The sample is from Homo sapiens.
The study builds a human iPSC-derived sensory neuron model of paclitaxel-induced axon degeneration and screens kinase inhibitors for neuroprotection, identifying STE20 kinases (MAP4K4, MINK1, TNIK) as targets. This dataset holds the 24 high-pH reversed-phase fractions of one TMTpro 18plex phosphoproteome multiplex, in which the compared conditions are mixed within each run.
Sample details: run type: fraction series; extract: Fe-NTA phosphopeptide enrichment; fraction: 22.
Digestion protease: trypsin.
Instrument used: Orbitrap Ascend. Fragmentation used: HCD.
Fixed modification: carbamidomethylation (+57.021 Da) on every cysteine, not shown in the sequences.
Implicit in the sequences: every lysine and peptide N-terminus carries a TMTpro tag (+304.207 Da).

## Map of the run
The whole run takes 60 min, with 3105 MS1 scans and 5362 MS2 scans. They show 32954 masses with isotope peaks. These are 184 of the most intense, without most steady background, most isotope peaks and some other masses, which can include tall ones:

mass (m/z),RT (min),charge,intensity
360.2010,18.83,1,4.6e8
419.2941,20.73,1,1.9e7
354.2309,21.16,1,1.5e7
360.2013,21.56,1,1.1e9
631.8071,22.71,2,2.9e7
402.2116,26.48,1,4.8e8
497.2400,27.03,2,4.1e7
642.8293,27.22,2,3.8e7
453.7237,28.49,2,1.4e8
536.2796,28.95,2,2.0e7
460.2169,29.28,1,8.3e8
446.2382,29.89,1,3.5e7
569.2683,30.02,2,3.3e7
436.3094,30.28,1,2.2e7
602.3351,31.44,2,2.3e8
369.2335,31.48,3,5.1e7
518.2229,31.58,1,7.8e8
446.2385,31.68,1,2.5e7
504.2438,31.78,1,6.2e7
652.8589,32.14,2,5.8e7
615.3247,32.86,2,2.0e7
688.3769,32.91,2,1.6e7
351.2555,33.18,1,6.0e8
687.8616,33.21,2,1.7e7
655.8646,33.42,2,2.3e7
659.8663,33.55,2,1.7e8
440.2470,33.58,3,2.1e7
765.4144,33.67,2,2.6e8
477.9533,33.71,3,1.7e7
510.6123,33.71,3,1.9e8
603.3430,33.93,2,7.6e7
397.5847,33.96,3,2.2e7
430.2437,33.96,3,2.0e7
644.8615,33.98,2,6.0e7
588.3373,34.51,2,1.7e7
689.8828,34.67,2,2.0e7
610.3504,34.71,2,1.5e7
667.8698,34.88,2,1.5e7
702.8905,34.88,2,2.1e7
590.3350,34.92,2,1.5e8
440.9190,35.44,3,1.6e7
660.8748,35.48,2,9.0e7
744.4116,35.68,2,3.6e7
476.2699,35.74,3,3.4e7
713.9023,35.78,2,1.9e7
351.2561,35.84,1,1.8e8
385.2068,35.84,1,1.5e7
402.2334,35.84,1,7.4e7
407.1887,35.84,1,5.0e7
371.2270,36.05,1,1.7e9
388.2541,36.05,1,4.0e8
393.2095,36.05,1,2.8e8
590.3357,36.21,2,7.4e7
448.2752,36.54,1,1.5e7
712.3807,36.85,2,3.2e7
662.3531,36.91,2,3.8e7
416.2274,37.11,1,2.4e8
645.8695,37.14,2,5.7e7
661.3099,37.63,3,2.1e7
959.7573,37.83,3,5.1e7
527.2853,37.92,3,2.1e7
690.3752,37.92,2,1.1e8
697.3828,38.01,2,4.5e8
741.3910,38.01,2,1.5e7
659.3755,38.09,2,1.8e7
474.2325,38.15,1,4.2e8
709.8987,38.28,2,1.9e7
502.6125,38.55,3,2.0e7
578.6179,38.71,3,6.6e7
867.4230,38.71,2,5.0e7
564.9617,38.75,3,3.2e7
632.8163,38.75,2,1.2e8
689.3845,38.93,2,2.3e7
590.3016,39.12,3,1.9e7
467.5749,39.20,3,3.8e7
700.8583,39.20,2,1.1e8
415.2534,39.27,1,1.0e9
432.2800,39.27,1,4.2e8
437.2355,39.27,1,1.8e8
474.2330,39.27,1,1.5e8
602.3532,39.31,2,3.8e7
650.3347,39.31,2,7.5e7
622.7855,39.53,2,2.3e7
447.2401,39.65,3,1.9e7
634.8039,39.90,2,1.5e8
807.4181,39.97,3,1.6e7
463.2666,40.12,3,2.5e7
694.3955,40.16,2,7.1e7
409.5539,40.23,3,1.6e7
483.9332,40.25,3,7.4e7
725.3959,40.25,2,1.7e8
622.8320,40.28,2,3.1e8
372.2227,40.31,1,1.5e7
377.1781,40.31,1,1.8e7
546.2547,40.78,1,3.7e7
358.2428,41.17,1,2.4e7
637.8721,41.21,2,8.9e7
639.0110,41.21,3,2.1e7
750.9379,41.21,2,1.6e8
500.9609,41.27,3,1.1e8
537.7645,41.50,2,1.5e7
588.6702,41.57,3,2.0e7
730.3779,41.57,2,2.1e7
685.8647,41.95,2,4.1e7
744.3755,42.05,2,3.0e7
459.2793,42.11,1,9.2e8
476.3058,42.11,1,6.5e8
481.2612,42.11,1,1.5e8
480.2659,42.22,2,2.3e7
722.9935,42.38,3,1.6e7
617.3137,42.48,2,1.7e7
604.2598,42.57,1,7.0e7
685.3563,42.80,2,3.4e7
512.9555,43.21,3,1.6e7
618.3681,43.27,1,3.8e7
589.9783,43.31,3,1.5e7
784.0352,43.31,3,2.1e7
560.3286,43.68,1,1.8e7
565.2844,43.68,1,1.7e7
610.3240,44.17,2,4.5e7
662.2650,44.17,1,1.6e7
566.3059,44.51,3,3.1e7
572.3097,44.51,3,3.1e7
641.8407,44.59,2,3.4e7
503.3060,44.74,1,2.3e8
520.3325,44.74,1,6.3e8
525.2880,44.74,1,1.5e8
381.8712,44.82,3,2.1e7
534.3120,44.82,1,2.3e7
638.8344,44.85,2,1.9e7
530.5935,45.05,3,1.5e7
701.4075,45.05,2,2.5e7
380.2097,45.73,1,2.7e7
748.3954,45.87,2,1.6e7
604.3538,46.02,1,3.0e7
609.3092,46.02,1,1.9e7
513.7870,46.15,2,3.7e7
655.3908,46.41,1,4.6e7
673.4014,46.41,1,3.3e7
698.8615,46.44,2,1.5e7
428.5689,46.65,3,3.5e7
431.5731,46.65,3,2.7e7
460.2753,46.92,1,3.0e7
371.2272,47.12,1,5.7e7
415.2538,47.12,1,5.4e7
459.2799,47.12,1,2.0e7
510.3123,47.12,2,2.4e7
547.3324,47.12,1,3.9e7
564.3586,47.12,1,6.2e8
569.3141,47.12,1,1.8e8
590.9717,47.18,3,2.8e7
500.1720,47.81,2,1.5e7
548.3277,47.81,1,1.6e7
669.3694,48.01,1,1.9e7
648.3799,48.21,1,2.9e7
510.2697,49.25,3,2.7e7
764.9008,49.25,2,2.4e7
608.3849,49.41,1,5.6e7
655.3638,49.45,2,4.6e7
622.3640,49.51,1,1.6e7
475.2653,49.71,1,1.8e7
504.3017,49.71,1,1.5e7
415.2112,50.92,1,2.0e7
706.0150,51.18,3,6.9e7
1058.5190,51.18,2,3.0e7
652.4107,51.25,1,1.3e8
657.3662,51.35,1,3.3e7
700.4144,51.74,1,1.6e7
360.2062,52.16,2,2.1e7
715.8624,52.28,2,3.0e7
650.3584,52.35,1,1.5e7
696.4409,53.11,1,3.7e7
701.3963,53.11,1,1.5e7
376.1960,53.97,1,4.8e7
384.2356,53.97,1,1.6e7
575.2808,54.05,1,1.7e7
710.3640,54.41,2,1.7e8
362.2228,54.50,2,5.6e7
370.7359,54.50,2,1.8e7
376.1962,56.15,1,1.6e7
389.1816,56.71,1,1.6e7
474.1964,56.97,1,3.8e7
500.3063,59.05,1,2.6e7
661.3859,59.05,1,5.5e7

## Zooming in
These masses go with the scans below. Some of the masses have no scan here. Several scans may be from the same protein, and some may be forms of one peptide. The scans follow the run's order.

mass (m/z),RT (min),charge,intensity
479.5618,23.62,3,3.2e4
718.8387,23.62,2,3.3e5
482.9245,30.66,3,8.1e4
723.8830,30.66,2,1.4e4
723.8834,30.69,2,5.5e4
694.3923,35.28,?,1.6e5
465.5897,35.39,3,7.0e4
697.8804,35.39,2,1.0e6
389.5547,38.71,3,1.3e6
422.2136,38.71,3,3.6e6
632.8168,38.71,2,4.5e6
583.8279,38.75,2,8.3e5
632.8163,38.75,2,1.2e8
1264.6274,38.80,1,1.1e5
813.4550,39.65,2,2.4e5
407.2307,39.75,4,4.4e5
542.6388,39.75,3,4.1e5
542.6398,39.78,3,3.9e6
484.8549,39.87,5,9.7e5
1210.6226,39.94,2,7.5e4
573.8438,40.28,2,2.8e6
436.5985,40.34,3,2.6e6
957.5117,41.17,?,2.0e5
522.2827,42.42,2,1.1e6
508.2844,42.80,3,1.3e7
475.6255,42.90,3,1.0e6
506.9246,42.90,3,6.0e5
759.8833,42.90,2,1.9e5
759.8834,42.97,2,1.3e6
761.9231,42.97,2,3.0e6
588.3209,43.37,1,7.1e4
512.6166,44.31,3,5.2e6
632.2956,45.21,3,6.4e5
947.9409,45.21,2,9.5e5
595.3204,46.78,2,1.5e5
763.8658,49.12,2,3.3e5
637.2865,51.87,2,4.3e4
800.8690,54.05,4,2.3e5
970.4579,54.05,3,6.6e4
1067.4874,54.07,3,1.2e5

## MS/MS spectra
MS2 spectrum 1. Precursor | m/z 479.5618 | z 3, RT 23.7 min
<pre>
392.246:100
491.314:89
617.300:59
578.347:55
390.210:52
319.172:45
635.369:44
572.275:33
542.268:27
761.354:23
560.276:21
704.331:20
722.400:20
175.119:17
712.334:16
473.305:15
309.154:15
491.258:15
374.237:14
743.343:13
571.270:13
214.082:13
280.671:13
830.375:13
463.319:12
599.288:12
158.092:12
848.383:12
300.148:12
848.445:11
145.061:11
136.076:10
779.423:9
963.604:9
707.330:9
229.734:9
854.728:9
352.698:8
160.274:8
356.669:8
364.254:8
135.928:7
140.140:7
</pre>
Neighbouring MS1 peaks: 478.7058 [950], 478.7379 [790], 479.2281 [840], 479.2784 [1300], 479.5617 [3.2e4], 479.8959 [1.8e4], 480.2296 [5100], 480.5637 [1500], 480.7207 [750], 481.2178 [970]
ID: SVSGSGS[Phospho]TAGSR
ID confidence: 98%
From: Plectin (PLEC, Q15149)
Fragment matches: 175.119 [y1]; 319.172 [y3]; 390.210 [y4]; 491.258 [y5]; 392.246 [b1]; 491.314 [b2]; 578.347 [b3]; 635.369 [b4]; 722.400 [b5]; 779.423 [b6]; 158.092 [y1-NH3]; 560.276 [y6-H3PO4]; 617.300 [y7-H3PO4]; 309.154 [y7-H3PO4++]; 704.331 [y8-H3PO4]; 761.354 [y9-H3PO4]; 848.383 [y10-H3PO4]; 473.305 [b2-H2O]; 848.445 [b7-H3PO4]; 364.254 [a1]; 463.319 [a2]; 145.061 [int. SG]

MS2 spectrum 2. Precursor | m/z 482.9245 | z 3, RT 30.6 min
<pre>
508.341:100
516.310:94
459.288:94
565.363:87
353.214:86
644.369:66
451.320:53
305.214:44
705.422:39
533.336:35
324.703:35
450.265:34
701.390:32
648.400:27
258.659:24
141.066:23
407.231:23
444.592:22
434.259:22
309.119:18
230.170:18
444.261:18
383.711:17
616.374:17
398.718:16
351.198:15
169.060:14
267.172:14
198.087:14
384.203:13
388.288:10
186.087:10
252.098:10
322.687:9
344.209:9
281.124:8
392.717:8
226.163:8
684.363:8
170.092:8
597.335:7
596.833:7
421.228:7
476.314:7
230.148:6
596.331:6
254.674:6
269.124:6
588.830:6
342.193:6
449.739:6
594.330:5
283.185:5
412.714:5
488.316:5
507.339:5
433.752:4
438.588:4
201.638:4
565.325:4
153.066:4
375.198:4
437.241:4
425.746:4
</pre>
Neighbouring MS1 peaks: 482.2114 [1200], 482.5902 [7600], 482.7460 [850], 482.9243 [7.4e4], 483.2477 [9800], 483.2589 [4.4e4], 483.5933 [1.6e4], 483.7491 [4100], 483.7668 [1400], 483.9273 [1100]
ID: PGGQGT[Phospho]GGK
ID confidence: 99%
From: KICSTOR complex protein SZT2 (SZT2, Q5T011)
Fragment matches: 451.320 [y1]; 226.163 [y1++]; 508.341 [y2]; 254.674 [y2++]; 565.363 [y3]; 283.185 [y3++]; 459.288 [b2]; 516.310 [b3]; 644.369 [b4]; 701.390 [b5]; 648.400 [y4-H3PO4]; 324.703 [y4-H3PO4++]; 705.422 [y5-H3PO4]; 353.214 [y5-H3PO4++]; 684.363 [b5-NH3]; 488.316 [a3]; 616.374 [a4]; 450.265 [prec-H3PO4+++]; 186.087 [int. GQ]; 305.214 [cleaved tag]

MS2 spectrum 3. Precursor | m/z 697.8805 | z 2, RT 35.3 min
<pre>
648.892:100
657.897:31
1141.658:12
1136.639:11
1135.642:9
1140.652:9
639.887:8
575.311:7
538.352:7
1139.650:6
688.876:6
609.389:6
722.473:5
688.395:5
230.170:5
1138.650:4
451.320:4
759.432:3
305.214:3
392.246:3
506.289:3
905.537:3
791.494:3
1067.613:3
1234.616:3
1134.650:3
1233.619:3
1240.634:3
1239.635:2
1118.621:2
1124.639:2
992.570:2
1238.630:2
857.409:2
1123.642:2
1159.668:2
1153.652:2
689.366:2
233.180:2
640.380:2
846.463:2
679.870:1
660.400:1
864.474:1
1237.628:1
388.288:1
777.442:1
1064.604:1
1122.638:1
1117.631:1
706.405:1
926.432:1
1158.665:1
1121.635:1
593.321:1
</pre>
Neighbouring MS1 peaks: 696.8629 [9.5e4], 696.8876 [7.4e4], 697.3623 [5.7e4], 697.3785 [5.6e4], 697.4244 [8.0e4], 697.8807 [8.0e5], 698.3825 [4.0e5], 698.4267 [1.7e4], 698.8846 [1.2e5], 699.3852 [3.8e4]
ID: SNS[Phospho]LASK
ID confidence: 99%
From: RasGAP-activating-like protein 1 (RASAL1, O95294) (or a close relative)
Fragment matches: 451.320 [y1]; 538.352 [y2]; 609.389 [y3]; 722.473 [y4]; 392.246 [b1]; 506.289 [b2]; 857.409 [b5]; 791.494 [y5-H3PO4]; 905.537 [y6-H3PO4]; 575.311 [b3-H3PO4]; 688.395 [b4-H3PO4]; 759.432 [b5-H3PO4]; 846.463 [b6-H3PO4]; 926.432 [b6-H2O]; 648.892 [prec-H3PO4++]; 688.876 [prec-H2O++]; 689.366 [prec-NH3++]; 305.214 [cleaved tag]

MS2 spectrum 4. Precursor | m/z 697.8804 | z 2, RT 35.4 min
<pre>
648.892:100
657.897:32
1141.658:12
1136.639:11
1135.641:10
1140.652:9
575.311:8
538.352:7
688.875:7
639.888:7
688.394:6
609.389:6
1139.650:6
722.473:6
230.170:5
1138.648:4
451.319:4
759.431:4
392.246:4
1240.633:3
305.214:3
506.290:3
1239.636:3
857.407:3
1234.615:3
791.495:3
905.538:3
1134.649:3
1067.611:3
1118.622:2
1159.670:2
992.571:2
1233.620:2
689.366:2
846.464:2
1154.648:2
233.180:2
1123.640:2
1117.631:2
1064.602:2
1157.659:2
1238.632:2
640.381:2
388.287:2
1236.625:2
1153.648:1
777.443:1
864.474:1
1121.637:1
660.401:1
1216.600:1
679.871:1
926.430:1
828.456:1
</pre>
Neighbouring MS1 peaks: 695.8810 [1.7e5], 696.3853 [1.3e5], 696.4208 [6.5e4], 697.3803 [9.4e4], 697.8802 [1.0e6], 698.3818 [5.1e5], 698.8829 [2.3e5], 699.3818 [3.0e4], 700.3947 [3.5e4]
The same precursor as scan 3 and at about the same time. The peaks in common include that scan's b1, b2, b5, y1, y2, y3 and y4.
ID: SNS[Phospho]LASK
ID confidence: 99%
From: RasGAP-activating-like protein 1 (RASAL1, O95294) (or a close relative)
Fragment matches: 451.319 [y1]; 538.352 [y2]; 609.389 [y3]; 722.473 [y4]; 392.246 [b1]; 506.290 [b2]; 857.407 [b5]; 791.495 [y5-H3PO4]; 905.538 [y6-H3PO4]; 575.311 [b3-H3PO4]; 688.394 [b4-H3PO4]; 759.431 [b5-H3PO4]; 846.464 [b6-H3PO4]; 926.430 [b6-H2O]; 648.892 [prec-H3PO4++]; 688.875 [prec-H2O++]; 689.366 [prec-NH3++]; 305.214 [cleaved tag]

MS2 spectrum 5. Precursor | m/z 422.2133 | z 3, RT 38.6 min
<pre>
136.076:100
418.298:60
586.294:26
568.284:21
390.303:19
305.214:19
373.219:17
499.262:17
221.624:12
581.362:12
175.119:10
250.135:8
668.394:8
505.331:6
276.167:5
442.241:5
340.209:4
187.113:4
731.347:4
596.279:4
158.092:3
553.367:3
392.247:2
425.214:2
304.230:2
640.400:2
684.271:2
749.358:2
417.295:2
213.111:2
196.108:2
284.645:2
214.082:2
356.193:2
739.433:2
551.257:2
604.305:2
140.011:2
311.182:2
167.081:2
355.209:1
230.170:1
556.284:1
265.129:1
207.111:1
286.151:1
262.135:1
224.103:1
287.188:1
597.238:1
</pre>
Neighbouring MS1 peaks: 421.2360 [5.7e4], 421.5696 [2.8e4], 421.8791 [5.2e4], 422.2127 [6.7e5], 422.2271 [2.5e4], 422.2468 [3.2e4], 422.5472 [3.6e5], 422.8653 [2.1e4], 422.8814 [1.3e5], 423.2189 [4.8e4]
ID: LYSGS[Phospho]PTR
ID confidence: 99%
From: GATOR2 complex protein WDR59 (WDR59, Q6PJI9)
Fragment matches: 175.119 [y1]; 276.167 [y2]; 373.219 [y3]; 187.113 [y3++]; 597.238 [y5]; 684.271 [y6]; 418.298 [b1]; 581.362 [b2]; 668.394 [b3]; 158.092 [y1-NH3]; 355.209 [y3-H2O]; 356.193 [y3-NH3]; 442.241 [y4-H3PO4]; 221.624 [y4-H3PO4++]; 499.262 [y5-H3PO4]; 250.135 [y5-H3PO4++]; 586.294 [y6-H3PO4]; 749.358 [y7-H3PO4]; 390.303 [a1]; 553.367 [a2]; 640.400 [a3]; 136.076 [immonium Y]; 305.214 [cleaved tag]

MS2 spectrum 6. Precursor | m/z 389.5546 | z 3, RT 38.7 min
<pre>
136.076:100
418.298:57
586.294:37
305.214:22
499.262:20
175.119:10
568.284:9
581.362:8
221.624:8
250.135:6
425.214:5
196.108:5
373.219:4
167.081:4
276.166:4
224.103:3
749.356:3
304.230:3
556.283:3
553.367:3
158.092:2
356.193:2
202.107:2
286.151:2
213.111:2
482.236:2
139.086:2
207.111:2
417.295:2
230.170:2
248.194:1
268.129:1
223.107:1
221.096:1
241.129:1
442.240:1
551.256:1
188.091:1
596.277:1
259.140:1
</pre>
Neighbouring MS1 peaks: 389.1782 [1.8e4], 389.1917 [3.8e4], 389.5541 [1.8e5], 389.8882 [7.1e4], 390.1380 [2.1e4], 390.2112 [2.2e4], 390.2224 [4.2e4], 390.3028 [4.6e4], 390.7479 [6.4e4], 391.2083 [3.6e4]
Compared with scan 5, this peptide measures about 97.98 Da lighter. The peaks in common include scan 5's b1, b2, y1, y2 and y3. Shifted by that mass: scan 5's y5 to 499.262, y6 to 586.294.
ID: LYSGS[Dehydrated]PTR
ID confidence: 90%
From: GATOR2 complex protein WDR59 (WDR59, Q6PJI9)
Fragment matches: 175.119 [y1]; 276.166 [y2]; 373.219 [y3]; 442.240 [y4]; 221.624 [y4++]; 499.262 [y5]; 250.135 [y5++]; 586.294 [y6]; 749.356 [y7]; 418.298 [b1]; 581.362 [b2]; 158.092 [y1-NH3]; 259.140 [y2-NH3]; 356.193 [y3-NH3]; 425.214 [y4-NH3]; 213.111 [y4-NH3++]; 482.236 [y5-NH3]; 241.129 [y5-H2O++]; 568.284 [y6-H2O]; 553.367 [a2]; 139.086 [int. S[Dehydrated]P-CO]; 167.081 [int. S[Dehydrated]P]; 224.103 [int. GS[Dehydrated]P]; 268.129 [int. S[Dehydrated]PT]; 136.076 [immonium Y]; 305.214 [cleaved tag]

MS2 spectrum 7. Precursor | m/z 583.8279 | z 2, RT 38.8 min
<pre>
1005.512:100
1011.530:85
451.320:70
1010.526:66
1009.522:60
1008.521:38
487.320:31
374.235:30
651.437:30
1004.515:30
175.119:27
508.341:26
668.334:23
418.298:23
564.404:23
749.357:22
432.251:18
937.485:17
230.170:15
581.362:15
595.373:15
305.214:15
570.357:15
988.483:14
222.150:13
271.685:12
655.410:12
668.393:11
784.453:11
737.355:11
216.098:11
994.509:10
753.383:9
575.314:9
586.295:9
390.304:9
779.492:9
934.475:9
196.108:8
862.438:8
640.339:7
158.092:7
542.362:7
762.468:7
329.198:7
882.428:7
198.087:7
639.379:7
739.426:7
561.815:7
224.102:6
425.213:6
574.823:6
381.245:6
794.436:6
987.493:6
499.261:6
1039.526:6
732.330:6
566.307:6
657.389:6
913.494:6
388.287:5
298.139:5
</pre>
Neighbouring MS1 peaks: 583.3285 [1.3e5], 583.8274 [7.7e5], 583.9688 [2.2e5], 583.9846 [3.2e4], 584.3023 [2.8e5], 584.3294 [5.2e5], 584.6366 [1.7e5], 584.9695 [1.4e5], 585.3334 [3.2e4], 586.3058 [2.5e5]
ID: LYSGS[Dehydrated]PTR
ID confidence: 30%
Next best: LYSGSPT[Dehydrated]R (prob. 10%); something else (prob. 60%)
From: GATOR2 complex protein WDR59 (WDR59, Q6PJI9), if the peptide is right
Fragment matches (best match): 175.119 [y1]; 499.261 [y5]; 586.295 [y6]; 749.357 [y7]; 418.298 [b1]; 581.362 [b2]; 668.393 [b3]; 794.436 [b5]; 158.092 [y1-NH3]; 425.213 [y4-NH3]; 732.330 [y7-NH3]; 390.304 [a1]; 574.823 [prec-H2O++]; 575.314 [prec-NH3++]; 305.214 [cleaved tag]

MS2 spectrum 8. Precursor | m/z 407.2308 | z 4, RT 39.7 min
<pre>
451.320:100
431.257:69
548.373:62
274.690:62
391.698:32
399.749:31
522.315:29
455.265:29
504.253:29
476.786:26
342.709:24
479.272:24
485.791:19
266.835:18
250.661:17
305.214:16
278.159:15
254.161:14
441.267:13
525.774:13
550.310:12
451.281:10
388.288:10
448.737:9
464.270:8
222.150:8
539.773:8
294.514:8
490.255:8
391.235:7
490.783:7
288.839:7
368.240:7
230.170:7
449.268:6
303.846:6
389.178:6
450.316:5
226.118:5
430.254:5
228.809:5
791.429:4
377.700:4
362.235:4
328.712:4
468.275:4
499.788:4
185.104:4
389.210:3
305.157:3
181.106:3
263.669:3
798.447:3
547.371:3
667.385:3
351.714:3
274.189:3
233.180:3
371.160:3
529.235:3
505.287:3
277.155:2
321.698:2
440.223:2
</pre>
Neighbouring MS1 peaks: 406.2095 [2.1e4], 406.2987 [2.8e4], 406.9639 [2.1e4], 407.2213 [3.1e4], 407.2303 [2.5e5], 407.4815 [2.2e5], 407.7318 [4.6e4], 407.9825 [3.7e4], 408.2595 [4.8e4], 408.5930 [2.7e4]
ID: GS[Phospho]PRPQAPK
ID confidence: 99%
From: Nucleolar and coiled-body phosphoprotein 1 (NOLC1, Q14978)
Fragment matches: 451.320 [y1]; 548.373 [y2]; 274.690 [y2++]; 362.235 [b1]; 529.235 [b2]; 391.698 [b4++]; 440.223 [b5++]; 504.253 [b6++]; 539.773 [b7++]; 431.257 [b2-H3PO4]; 342.709 [b4-H3PO4++]; 391.235 [b5-H3PO4++]; 455.265 [b6-H3PO4++]; 490.783 [b7-H3PO4++]; 226.118 [int. PQ]; 254.161 [int. PR]; 479.272 [int. PRPQ]; 550.310 [int. PRPQA]; 305.214 [cleaved tag]

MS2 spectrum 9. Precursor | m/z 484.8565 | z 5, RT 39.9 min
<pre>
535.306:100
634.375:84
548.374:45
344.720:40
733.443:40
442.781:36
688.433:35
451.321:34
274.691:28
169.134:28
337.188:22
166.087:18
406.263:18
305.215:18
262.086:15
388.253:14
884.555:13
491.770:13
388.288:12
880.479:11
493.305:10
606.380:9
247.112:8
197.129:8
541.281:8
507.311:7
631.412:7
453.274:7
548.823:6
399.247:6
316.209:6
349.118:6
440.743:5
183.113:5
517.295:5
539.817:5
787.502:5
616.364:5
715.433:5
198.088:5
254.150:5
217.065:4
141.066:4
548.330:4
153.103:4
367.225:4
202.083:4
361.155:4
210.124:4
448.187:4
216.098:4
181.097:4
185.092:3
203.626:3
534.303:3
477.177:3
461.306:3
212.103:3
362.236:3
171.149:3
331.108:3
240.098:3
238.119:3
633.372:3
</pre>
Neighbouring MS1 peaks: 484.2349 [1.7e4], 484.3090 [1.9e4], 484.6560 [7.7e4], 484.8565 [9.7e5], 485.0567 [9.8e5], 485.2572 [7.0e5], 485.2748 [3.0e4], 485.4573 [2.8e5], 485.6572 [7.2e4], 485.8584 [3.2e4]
ID: TEVVM[Oxidation]NSQQTPVGT[Phospho]PK
ID confidence: 90%
From: Paralemmin-1 (PALM, O75781)
Fragment matches: 451.321 [y1]; 548.374 [y2]; 274.691 [y2++]; 491.770 [y6++]; 406.263 [b1]; 535.306 [b2]; 634.375 [b3]; 733.443 [b4]; 880.479 [b5]; 631.412 [y3-H3PO4]; 316.209 [y3-H3PO4++]; 688.433 [y4-H3PO4]; 344.720 [y4-H3PO4++]; 787.502 [y5-H3PO4]; 884.555 [y6-H3PO4]; 442.781 [y6-H3PO4++]; 493.305 [y7-H3PO4++]; 517.295 [b2-H2O]; 616.364 [b3-H2O]; 715.433 [b4-H2O]; 507.311 [a2]; 606.380 [a3]; 169.134 [int. PV-CO]; 197.129 [int. PV]; 198.088 [int. SQ-H2O]; 202.083 [int. NS]; 216.098 [int. SQ]; 247.112 [int. VM[Oxidation]]; 254.150 [int. PVG]; 262.086 [int. M[Oxidation]N]; 331.108 [int. M[Oxidation]NS-H2O]; 349.118 [int. M[Oxidation]NS]; 361.155 [int. VM[Oxidation]N]; 448.187 [int. VM[Oxidation]NS]; 477.177 [int. M[Oxidation]NSQ]; 305.215 [cleaved tag]

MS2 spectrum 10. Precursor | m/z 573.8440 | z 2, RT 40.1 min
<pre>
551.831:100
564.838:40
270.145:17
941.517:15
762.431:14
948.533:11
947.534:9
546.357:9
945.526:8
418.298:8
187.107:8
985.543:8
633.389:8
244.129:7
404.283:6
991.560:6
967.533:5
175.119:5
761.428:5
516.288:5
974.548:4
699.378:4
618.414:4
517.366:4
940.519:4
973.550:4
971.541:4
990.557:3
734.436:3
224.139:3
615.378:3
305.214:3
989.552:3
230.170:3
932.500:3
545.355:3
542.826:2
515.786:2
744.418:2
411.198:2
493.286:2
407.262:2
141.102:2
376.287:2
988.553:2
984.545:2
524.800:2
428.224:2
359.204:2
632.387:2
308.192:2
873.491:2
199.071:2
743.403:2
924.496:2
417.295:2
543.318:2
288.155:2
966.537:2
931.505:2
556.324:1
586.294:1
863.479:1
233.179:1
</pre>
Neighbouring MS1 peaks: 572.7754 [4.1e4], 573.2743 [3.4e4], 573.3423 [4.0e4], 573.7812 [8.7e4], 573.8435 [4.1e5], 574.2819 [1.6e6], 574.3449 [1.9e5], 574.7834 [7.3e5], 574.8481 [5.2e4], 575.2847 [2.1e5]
ID: no peptide assigned

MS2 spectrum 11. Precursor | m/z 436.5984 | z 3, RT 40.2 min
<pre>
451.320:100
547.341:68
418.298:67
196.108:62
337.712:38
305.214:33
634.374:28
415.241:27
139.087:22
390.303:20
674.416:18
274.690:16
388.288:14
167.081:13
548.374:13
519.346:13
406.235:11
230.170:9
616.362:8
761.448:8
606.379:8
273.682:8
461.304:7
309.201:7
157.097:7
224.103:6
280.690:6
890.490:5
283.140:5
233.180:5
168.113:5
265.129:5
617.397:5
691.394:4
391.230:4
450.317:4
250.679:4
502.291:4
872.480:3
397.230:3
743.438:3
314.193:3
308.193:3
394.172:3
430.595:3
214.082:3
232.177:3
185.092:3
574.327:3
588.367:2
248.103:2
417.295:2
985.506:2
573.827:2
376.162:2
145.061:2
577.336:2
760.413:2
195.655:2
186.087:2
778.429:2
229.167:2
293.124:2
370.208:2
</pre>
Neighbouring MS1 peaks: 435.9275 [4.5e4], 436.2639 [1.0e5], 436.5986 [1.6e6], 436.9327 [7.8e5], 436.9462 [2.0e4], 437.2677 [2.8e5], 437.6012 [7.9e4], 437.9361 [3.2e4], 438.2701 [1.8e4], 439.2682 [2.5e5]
ID: VAESS[Dehydrated]PK
ID confidence: 70%
Next best: VSGPDPK (prob. 15%); something else (prob. 15%)
From: Serine/threonine-protein kinase WNK3 (WNK3, Q9BYP7), if the peptide is right
Fragment matches (best match): 451.320 [y1]; 548.374 [y2]; 274.690 [y2++]; 617.397 [y3]; 309.201 [y3++]; 691.394 [b4]; 760.413 [b5]; 430.595 [prec-H2O+++]; 305.214 [cleaved tag]

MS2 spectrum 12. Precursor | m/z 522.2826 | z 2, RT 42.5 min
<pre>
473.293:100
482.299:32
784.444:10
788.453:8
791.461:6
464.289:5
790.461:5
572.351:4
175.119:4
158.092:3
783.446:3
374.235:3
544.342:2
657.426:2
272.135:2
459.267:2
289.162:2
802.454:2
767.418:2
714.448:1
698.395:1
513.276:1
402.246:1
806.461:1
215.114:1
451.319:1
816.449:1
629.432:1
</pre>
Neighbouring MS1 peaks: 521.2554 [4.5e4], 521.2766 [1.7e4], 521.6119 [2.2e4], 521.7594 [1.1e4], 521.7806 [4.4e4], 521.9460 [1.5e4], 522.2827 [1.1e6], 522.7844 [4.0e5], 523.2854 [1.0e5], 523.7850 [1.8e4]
ID: S[Phospho]LGLGGR
ID confidence: 99%
From: Microtubule-associated protein 2 (MAP2, P11137)
Fragment matches: 175.119 [y1]; 289.162 [y3]; 402.246 [y4]; 459.267 [y5]; 572.351 [y6]; 158.092 [y1-NH3]; 215.114 [y2-NH3]; 272.135 [y3-NH3]; 544.342 [b3-H3PO4]; 657.426 [b4-H3PO4]; 714.448 [b5-H3PO4]; 473.293 [prec-H3PO4++]; 513.276 [prec-H2O++]

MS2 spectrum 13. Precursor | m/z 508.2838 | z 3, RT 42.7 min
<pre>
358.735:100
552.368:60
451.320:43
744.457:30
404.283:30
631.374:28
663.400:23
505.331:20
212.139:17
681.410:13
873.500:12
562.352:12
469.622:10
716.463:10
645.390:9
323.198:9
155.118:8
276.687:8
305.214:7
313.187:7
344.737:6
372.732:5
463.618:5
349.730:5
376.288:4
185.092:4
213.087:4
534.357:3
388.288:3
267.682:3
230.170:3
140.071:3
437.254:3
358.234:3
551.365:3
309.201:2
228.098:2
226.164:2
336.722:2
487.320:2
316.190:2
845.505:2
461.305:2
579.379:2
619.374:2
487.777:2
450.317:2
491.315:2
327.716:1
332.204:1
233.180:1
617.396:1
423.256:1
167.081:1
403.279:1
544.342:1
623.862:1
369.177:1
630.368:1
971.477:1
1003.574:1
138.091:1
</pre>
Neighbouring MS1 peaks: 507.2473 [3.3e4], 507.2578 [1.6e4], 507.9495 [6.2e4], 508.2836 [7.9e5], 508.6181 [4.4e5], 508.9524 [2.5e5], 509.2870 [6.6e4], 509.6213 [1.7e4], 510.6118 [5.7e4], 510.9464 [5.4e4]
ID: VTGS[Phospho]LETK
ID confidence: 99%
From: Non-selective voltage-gated ion channel VDAC1 (VDAC1, P21796)
Fragment matches: 451.320 [y1]; 226.164 [y1++]; 552.368 [y2]; 276.687 [y2++]; 681.410 [y3]; 404.283 [b1]; 505.331 [b2]; 562.352 [b3]; 971.477 [b6]; 267.682 [y2-H2O++]; 663.400 [y3-H2O]; 332.204 [y3-H2O++]; 487.320 [b2-H2O]; 544.342 [b3-H2O]; 631.374 [b4-H3PO4]; 744.457 [b5-H3PO4]; 873.500 [b6-H3PO4]; 376.288 [a1]; 534.357 [a3]; 305.214 [cleaved tag]

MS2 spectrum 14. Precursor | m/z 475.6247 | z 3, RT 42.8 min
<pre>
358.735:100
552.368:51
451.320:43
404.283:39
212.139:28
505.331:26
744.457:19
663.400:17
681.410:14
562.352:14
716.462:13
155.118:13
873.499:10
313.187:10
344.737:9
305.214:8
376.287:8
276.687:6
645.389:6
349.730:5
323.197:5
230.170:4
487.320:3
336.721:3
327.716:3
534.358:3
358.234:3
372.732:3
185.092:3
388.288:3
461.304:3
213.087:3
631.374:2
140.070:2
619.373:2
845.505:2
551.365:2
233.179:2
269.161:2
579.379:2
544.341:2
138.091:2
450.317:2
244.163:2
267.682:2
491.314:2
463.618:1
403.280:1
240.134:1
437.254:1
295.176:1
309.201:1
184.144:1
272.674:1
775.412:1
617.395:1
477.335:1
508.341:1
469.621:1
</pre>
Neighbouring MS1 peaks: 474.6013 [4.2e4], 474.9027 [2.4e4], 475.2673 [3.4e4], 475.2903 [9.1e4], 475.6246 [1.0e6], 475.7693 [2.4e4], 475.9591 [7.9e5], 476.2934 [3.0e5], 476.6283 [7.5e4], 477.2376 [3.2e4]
ID: no peptide assigned

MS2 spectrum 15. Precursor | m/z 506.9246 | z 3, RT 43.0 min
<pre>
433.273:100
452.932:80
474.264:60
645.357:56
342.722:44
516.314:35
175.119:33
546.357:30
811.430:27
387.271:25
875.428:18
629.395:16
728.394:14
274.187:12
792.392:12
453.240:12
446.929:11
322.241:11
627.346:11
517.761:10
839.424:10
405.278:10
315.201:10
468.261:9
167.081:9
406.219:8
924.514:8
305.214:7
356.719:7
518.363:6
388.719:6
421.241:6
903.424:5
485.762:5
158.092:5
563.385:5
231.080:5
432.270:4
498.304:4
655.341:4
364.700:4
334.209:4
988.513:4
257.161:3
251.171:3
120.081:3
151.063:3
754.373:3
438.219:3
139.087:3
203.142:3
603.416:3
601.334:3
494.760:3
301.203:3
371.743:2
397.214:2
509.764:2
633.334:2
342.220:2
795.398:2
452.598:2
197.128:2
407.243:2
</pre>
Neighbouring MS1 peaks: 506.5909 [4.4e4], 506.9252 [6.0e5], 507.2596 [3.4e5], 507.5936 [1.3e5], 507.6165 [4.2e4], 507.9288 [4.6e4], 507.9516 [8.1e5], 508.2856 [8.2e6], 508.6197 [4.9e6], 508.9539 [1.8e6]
ID: QIT[Phospho]M[Oxidation]EELVR
ID confidence: 99%
From: Plectin (PLEC, Q15149)
Fragment matches: 175.119 [y1]; 274.187 [y2]; 387.271 [y3]; 516.314 [y4]; 645.357 [y5]; 792.392 [y6]; 433.273 [b1]; 546.357 [b2]; 158.092 [y1-NH3]; 257.161 [y2-NH3]; 498.304 [y4-H2O]; 627.346 [y5-H2O]; 728.394 [y6-CH4SO]; 875.428 [y7-H3PO4]; 438.219 [y7-H3PO4++]; 988.513 [y8-H3PO4]; 494.760 [y8-H3PO4++]; 629.395 [b3-H3PO4]; 405.278 [a1]; 518.363 [a2]; 474.264 [prec-H3PO4+++]; 305.214 [cleaved tag]

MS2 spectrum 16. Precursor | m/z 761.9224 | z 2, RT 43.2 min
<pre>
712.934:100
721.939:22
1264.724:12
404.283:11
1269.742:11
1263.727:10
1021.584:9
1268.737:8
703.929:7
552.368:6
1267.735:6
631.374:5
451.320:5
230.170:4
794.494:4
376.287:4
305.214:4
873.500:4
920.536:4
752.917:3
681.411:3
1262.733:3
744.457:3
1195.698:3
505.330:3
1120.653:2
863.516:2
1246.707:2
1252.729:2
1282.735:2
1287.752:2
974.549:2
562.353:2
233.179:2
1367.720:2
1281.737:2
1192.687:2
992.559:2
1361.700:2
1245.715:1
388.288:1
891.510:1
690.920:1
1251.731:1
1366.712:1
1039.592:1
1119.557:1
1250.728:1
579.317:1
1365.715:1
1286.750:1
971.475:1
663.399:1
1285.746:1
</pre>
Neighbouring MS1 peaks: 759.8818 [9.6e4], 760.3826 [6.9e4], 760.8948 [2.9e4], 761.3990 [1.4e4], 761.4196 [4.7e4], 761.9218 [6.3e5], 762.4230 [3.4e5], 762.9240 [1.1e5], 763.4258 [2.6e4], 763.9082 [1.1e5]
The same neutral mass as scan 13, in a different charge state and at about the same time. Recurring here: scan 13's b1, b2, b3, b6, y1, y2 and y3.
ID: VTGS[Phospho]LETK
ID confidence: 99%
From: Non-selective voltage-gated ion channel VDAC1 (VDAC1, P21796)
Fragment matches: 451.320 [y1]; 552.368 [y2]; 681.411 [y3]; 794.494 [y4]; 1119.557 [y7]; 404.283 [b1]; 505.330 [b2]; 562.353 [b3]; 971.475 [b6]; 663.399 [y3-H2O]; 863.516 [y5-H3PO4]; 920.536 [y6-H3PO4]; 1021.584 [y7-H3PO4]; 631.374 [b4-H3PO4]; 744.457 [b5-H3PO4]; 873.500 [b6-H3PO4]; 974.549 [b7-H3PO4]; 376.287 [a1]; 712.934 [prec-H3PO4++]; 752.917 [prec-H2O++]; 305.214 [cleaved tag]

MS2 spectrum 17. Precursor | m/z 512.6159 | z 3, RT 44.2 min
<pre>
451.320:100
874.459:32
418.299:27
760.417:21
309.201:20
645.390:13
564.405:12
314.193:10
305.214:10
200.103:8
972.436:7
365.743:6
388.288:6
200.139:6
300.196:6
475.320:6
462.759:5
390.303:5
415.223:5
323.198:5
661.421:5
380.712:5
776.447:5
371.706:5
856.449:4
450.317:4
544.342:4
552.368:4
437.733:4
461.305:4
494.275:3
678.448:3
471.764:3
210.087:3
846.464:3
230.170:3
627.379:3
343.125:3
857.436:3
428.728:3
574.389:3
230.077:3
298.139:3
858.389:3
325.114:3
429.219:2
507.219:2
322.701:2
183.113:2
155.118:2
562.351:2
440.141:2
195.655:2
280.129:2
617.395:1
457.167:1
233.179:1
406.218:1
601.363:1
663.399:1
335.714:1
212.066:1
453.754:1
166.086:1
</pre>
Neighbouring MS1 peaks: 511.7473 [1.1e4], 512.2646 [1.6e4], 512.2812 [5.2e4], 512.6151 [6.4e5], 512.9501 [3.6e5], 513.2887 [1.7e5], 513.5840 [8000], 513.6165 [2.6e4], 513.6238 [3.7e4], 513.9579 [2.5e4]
ID: IGST[Phospho]DNIK
ID confidence: 75%
Next best: IGS[Phospho]TDNIK (prob. 25%)
From: Microtubule-associated protein 2 (MAP2, P11137)
Fragment matches (best match): 451.320 [y1]; 564.405 [y2]; 678.448 [y3]; 418.299 [b1]; 475.320 [b2]; 562.351 [b3]; 858.389 [b5]; 972.436 [b6]; 661.421 [y3-NH3]; 776.447 [y4-NH3]; 544.342 [b3-H2O]; 645.390 [b4-H3PO4]; 760.417 [b5-H3PO4]; 874.459 [b6-H3PO4]; 390.303 [a1]; 230.077 [int. DN]; 305.214 [cleaved tag]

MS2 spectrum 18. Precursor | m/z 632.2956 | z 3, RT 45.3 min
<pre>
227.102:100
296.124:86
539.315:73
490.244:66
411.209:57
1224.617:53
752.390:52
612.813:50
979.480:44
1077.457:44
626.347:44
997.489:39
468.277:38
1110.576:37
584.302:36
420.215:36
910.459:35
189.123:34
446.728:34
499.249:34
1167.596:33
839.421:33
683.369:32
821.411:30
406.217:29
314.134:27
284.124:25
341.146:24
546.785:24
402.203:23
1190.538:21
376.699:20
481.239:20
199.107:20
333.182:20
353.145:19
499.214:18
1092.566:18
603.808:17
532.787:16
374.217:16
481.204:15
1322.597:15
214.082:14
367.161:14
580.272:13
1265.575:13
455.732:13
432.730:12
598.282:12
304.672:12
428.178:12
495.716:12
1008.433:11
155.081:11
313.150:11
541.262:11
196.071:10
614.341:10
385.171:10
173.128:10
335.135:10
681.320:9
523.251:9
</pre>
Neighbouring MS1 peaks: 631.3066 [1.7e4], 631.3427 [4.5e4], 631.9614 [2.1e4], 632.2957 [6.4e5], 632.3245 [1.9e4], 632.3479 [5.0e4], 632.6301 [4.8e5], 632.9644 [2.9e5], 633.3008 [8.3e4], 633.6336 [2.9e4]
ID: YASGS[Phospho]SASLGGPESAVA
ID confidence: 95%
From: Plectin (PLEC, Q15149)
Fragment matches: 189.123 [y2]; 468.277 [b1]; 539.315 [b2]; 626.347 [b3]; 683.369 [b4]; 1008.433 [b7]; 1265.575 [b10]; 1322.597 [b11]; 752.390 [b5-H3PO4]; 839.421 [b6-H3PO4]; 910.459 [b7-H3PO4]; 997.489 [b8-H3PO4]; 1077.457 [b8-H2O]; 1110.576 [b9-H3PO4]; 1190.538 [b9-H2O]; 1167.596 [b10-H3PO4]; 1224.617 [b11-H3PO4]; 284.124 [int. GPE]; 296.124 [int. PES-H2O]; 314.134 [int. PES]; 341.146 [int. GGPE]; 385.171 [int. PESA]

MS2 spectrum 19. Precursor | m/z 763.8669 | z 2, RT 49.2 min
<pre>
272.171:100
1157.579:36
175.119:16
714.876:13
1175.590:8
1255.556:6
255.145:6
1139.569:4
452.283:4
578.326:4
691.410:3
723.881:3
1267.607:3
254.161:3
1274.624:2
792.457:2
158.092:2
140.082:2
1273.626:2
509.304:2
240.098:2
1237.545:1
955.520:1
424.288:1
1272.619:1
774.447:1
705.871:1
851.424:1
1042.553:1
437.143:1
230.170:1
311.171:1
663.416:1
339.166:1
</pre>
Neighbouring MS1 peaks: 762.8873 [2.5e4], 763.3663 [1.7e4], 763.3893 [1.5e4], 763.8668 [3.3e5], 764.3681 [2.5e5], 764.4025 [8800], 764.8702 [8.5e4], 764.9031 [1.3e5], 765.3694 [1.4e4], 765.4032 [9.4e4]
ID: FGS[Phospho]LTYSDPR
ID confidence: 55%
Next best: something else (prob. 45%)
From: GATOR2 complex protein WDR59 (WDR59, Q6PJI9), if the peptide is right
Fragment matches: 175.119 [y1]; 272.171 [y2]; 851.424 [y7]; 452.283 [b1]; 509.304 [b2]; 1255.556 [b8]; 158.092 [y1-NH3]; 254.161 [y2-H2O]; 255.145 [y2-NH3]; 578.326 [b3-H3PO4]; 691.410 [b4-H3PO4]; 792.457 [b5-H3PO4]; 955.520 [b6-H3PO4]; 1042.553 [b7-H3PO4]; 1157.579 [b8-H3PO4]; 1237.545 [b8-H2O]; 424.288 [a1]; 714.876 [prec-H3PO4++]

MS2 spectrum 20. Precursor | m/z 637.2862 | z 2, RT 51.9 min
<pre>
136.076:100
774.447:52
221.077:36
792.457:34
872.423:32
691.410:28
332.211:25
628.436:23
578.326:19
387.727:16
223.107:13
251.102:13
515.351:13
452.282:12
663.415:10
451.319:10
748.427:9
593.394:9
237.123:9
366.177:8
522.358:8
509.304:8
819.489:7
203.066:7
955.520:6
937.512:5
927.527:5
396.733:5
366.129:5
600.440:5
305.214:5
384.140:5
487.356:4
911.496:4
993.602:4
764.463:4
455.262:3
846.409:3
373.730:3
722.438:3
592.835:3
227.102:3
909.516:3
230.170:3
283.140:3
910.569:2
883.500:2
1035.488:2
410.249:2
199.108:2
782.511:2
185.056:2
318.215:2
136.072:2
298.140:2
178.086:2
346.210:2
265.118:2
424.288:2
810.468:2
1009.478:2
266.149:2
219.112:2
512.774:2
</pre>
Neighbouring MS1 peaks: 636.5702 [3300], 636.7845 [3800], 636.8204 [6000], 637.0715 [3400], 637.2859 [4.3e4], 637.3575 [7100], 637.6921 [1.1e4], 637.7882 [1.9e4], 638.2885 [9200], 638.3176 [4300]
ID: FGS[Phospho]LTYSD
ID confidence: 98%
From: GATOR2 complex protein WDR59 (WDR59, Q6PJI9)
Fragment matches: 221.077 [y2]; 384.140 [y3]; 452.282 [b1]; 509.304 [b2]; 203.066 [y2-H2O]; 366.129 [y3-H2O]; 578.326 [b3-H3PO4]; 691.410 [b4-H3PO4]; 792.457 [b5-H3PO4]; 872.423 [b5-H2O]; 955.520 [b6-H3PO4]; 1035.488 [b6-H2O]; 424.288 [a1]; 223.107 [int. YS-CO]; 237.123 [int. TY-CO]; 251.102 [int. YS]; 265.118 [int. TY]; 136.076 [immonium Y]; 305.214 [cleaved tag]

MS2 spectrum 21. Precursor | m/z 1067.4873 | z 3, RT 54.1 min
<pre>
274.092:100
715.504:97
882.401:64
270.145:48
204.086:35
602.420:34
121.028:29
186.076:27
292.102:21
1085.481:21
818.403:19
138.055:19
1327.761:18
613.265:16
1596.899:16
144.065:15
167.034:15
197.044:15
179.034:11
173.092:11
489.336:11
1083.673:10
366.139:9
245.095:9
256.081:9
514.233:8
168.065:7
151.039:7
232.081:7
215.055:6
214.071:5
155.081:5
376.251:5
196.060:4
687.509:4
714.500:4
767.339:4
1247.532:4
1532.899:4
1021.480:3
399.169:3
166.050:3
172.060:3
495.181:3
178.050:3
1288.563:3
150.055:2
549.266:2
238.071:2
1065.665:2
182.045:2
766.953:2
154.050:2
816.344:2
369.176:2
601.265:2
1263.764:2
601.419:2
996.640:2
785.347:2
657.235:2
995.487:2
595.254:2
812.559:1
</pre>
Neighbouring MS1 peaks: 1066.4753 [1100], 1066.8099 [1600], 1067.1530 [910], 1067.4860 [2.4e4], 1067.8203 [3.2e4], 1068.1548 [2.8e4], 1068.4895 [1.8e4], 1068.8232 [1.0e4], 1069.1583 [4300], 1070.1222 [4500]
ID: ALLIPPSSPM[Oxidation]PGP + O-linked sugar of composition HexNAc2Hex2NeuAc3 (+1603.551 Da) (site open)
ID confidence: 90%
From: Brevican core protein (BCAN, Q96GW7)
Fragment matches: 173.092 [y2]; 270.145 [y3]; 514.233 [y5]; 601.265 [y6]; 785.347 [y8]; 882.401 [y9]; 995.487 [y10]; 376.251 [b1]; 489.336 [b2]; 602.420 [b3]; 715.504 [b4]; 812.559 [b5]; 996.640 [b7]; 1083.673 [b8]; 1327.761 [b10]; 155.081 [y2-H2O]; 399.169 [y4-H2O]; 767.339 [y8-H2O]; 818.403 [y9-CH4SO]; 1065.665 [b8-H2O]; 1263.764 [b10-CH4SO]; 687.509 [a4]; 138.055 [ox HexNAc fragment]; 144.065 [ox HexNAc fragment]; 168.065 [ox HexNAc-2H2O]; 186.076 [ox HexNAc-H2O]; 204.086 [ox HexNAc]; 274.092 [ox NeuAc-H2O]; 292.102 [ox NeuAc]; 366.139 [ox HexHexNAc]; 657.235 [ox HexHexNAcNeuAc]; 1596.899 [Y0]; 245.095 [int. PM[Oxidation]]; 369.176 [int. PPSS]; 613.265 [int. PPSSPM[Oxidation]]

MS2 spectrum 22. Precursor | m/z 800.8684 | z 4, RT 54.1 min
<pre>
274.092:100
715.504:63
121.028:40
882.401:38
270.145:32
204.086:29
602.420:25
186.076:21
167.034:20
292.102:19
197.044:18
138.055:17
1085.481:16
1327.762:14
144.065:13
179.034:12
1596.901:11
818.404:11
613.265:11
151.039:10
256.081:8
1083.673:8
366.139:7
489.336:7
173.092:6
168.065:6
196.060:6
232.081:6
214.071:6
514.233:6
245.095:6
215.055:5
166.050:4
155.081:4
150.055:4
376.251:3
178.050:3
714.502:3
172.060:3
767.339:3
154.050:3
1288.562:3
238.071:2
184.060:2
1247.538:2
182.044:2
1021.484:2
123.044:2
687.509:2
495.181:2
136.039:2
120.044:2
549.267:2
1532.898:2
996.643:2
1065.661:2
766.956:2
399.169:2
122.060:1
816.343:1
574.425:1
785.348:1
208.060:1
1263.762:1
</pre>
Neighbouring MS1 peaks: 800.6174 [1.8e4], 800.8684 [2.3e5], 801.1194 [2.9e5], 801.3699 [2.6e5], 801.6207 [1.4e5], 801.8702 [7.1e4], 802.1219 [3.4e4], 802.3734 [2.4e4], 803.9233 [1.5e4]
ID: ALLIPPSSPM[Oxidation]PGP + O-linked sugar of composition HexNAc2Hex2NeuAc3 (+1603.551 Da) (site open)
ID confidence: 90%
From: Brevican core protein (BCAN, Q96GW7)
Fragment matches: 173.092 [y2]; 270.145 [y3]; 514.233 [y5]; 785.348 [y8]; 882.401 [y9]; 376.251 [b1]; 489.336 [b2]; 602.420 [b3]; 715.504 [b4]; 996.643 [b7]; 1083.673 [b8]; 1327.762 [b10]; 155.081 [y2-H2O]; 399.169 [y4-H2O]; 767.339 [y8-H2O]; 818.404 [y9-CH4SO]; 1065.661 [b8-H2O]; 1263.762 [b10-CH4SO]; 574.425 [a3]; 687.509 [a4]; 138.055 [ox HexNAc fragment]; 144.065 [ox HexNAc fragment]; 168.065 [ox HexNAc-2H2O]; 186.076 [ox HexNAc-H2O]; 204.086 [ox HexNAc]; 274.092 [ox NeuAc-H2O]; 292.102 [ox NeuAc]; 366.139 [ox HexHexNAc]; 1596.901 [Y0]; 245.095 [int. PM[Oxidation]]; 613.265 [int. PPSSPM[Oxidation]]

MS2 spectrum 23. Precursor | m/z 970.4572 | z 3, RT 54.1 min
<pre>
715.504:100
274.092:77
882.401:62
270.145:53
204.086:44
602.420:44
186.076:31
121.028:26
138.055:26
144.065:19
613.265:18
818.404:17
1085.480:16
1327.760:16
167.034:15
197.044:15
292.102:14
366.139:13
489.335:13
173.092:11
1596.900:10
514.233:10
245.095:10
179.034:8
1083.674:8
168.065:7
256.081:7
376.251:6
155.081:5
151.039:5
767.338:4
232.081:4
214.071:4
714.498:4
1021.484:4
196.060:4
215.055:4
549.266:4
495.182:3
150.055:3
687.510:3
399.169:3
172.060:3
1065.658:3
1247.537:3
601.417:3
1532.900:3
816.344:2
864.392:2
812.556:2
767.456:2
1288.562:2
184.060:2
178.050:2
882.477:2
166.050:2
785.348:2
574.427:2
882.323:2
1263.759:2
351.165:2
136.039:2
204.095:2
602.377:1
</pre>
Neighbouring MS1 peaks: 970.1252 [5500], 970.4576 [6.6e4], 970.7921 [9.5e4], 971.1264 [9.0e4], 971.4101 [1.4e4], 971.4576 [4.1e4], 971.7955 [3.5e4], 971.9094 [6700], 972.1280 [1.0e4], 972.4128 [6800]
ID: ALLIPPSSPM[Oxidation]PGP and O-linked sugar of composition HexNAc2Hex2NeuAc2 (+1312.455 Da), position not fixed by the fragments
ID confidence: 90%
From: Brevican core protein (BCAN, Q96GW7)
Fragment matches: 173.092 [y2]; 270.145 [y3]; 514.233 [y5]; 785.348 [y8]; 882.401 [y9]; 376.251 [b1]; 489.335 [b2]; 602.420 [b3]; 715.504 [b4]; 812.556 [b5]; 1083.674 [b8]; 1327.760 [b10]; 155.081 [y2-H2O]; 399.169 [y4-H2O]; 767.338 [y8-H2O]; 818.404 [y9-CH4SO]; 864.392 [y9-H2O]; 1065.658 [b8-H2O]; 1263.759 [b10-CH4SO]; 574.427 [a3]; 687.510 [a4]; 138.055 [ox HexNAc fragment]; 144.065 [ox HexNAc fragment]; 168.065 [ox HexNAc-2H2O]; 186.076 [ox HexNAc-H2O]; 204.086 [ox HexNAc]; 274.092 [ox NeuAc-H2O]; 292.102 [ox NeuAc]; 366.139 [ox HexHexNAc]; 1596.900 [Y0]; 245.095 [int. PM[Oxidation]]; 613.265 [int. PPSSPM[Oxidation]]

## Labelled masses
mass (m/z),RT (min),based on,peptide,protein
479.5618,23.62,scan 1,SVSGSGS[Phospho]TAGSR,PLEC
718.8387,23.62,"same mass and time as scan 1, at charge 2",SVSGSGS[Phospho]TAGSR,PLEC
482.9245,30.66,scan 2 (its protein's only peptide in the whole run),PGGQGT[Phospho]GGK,SZT2 (rests on one peptide)
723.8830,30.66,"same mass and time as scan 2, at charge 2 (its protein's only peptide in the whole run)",PGGQGT[Phospho]GGK,SZT2 (rests on one peptide)
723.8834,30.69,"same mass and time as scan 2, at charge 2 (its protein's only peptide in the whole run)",PGGQGT[Phospho]GGK,SZT2 (rests on one peptide)
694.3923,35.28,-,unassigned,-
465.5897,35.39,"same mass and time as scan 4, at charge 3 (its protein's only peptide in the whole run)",SNS[Phospho]LASK,RASAL1 (or a close relative) (rests on one peptide)
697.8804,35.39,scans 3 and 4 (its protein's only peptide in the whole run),SNS[Phospho]LASK,RASAL1 (or a close relative) (rests on one peptide)
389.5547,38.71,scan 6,LYSGS[Dehydrated]PTR,WDR59
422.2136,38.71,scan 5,LYSGS[Phospho]PTR,WDR59
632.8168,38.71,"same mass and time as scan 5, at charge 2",LYSGS[Phospho]PTR,WDR59
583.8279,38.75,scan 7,LYSGS[Dehydrated]PTR (only a guess),"WDR59, if the peptide is right"
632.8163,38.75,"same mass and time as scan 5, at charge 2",LYSGS[Phospho]PTR,WDR59
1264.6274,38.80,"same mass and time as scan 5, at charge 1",LYSGS[Phospho]PTR,WDR59
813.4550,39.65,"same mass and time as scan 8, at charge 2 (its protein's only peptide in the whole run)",GS[Phospho]PRPQAPK,NOLC1 (rests on one peptide)
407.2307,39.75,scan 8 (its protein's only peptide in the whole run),GS[Phospho]PRPQAPK,NOLC1 (rests on one peptide)
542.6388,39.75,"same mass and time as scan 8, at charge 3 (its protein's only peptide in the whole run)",GS[Phospho]PRPQAPK,NOLC1 (rests on one peptide)
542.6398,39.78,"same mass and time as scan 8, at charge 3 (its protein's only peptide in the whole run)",GS[Phospho]PRPQAPK,NOLC1 (rests on one peptide)
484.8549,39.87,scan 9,TEVVM[Oxidation]NSQQTPVGT[Phospho]PK,PALM
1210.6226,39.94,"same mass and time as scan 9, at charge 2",TEVVM[Oxidation]NSQQTPVGT[Phospho]PK,PALM
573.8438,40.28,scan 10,unassigned,-
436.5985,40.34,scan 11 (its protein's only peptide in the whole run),VAESS[Dehydrated]PK (uncertain),"WNK3, if the peptide is right (rests on one peptide)"
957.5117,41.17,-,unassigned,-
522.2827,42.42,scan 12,S[Phospho]LGLGGR,MAP2
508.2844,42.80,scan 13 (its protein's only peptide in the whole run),VTGS[Phospho]LETK,VDAC1 (rests on one peptide)
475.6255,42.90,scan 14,unassigned,-
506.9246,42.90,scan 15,QIT[Phospho]M[Oxidation]EELVR,PLEC
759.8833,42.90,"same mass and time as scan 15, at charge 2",QIT[Phospho]M[Oxidation]EELVR,PLEC
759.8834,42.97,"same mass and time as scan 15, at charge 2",QIT[Phospho]M[Oxidation]EELVR,PLEC
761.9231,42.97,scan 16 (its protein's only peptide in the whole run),VTGS[Phospho]LETK,VDAC1 (rests on one peptide)
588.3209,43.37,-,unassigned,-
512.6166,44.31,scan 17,IGST[Phospho]DNIK (site uncertain),MAP2
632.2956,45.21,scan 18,YASGS[Phospho]SASLGGPESAVA,PLEC
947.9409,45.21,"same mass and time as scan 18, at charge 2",YASGS[Phospho]SASLGGPESAVA,PLEC
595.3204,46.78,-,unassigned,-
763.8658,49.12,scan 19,FGS[Phospho]LTYSDPR (uncertain),"WDR59, if the peptide is right"
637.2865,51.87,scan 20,FGS[Phospho]LTYSD,WDR59
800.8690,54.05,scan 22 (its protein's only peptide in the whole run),ALLIPPSSPM[Oxidation]PGP + O-linked sugar of composition HexNAc2Hex2NeuAc3 (+1603.551 Da) (site open),BCAN (rests on one peptide)
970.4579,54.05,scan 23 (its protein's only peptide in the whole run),"ALLIPPSSPM[Oxidation]PGP and O-linked sugar of composition HexNAc2Hex2NeuAc2 (+1312.455 Da), position not fixed by the fragments",BCAN (rests on one peptide)
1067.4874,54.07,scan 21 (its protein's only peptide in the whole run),ALLIPPSSPM[Oxidation]PGP with O-linked sugar of composition HexNAc2Hex2NeuAc3 (+1603.551 Da); the site is not settled,BCAN (rests on one peptide)

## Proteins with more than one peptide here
- Scans 1, 15 and 18: 3 peptides of Plectin (PLEC, Q15149). These scans cover residues 4028-4036, 4616-4627 and 4668-4684 of its 4684 residues.
- Scans 5, 6 and 20: 2 peptides of GATOR2 complex protein WDR59 (WDR59, Q6PJI9). These scans cover residues 599-606 and 828-835 of its 974 residues. Scans 7 and 19 may belong here too.
- Scans 12 and 17: 2 peptides of Microtubule-associated protein 2 (MAP2, P11137). These scans cover residues 686-692 and 1677-1684 of its 1827 residues.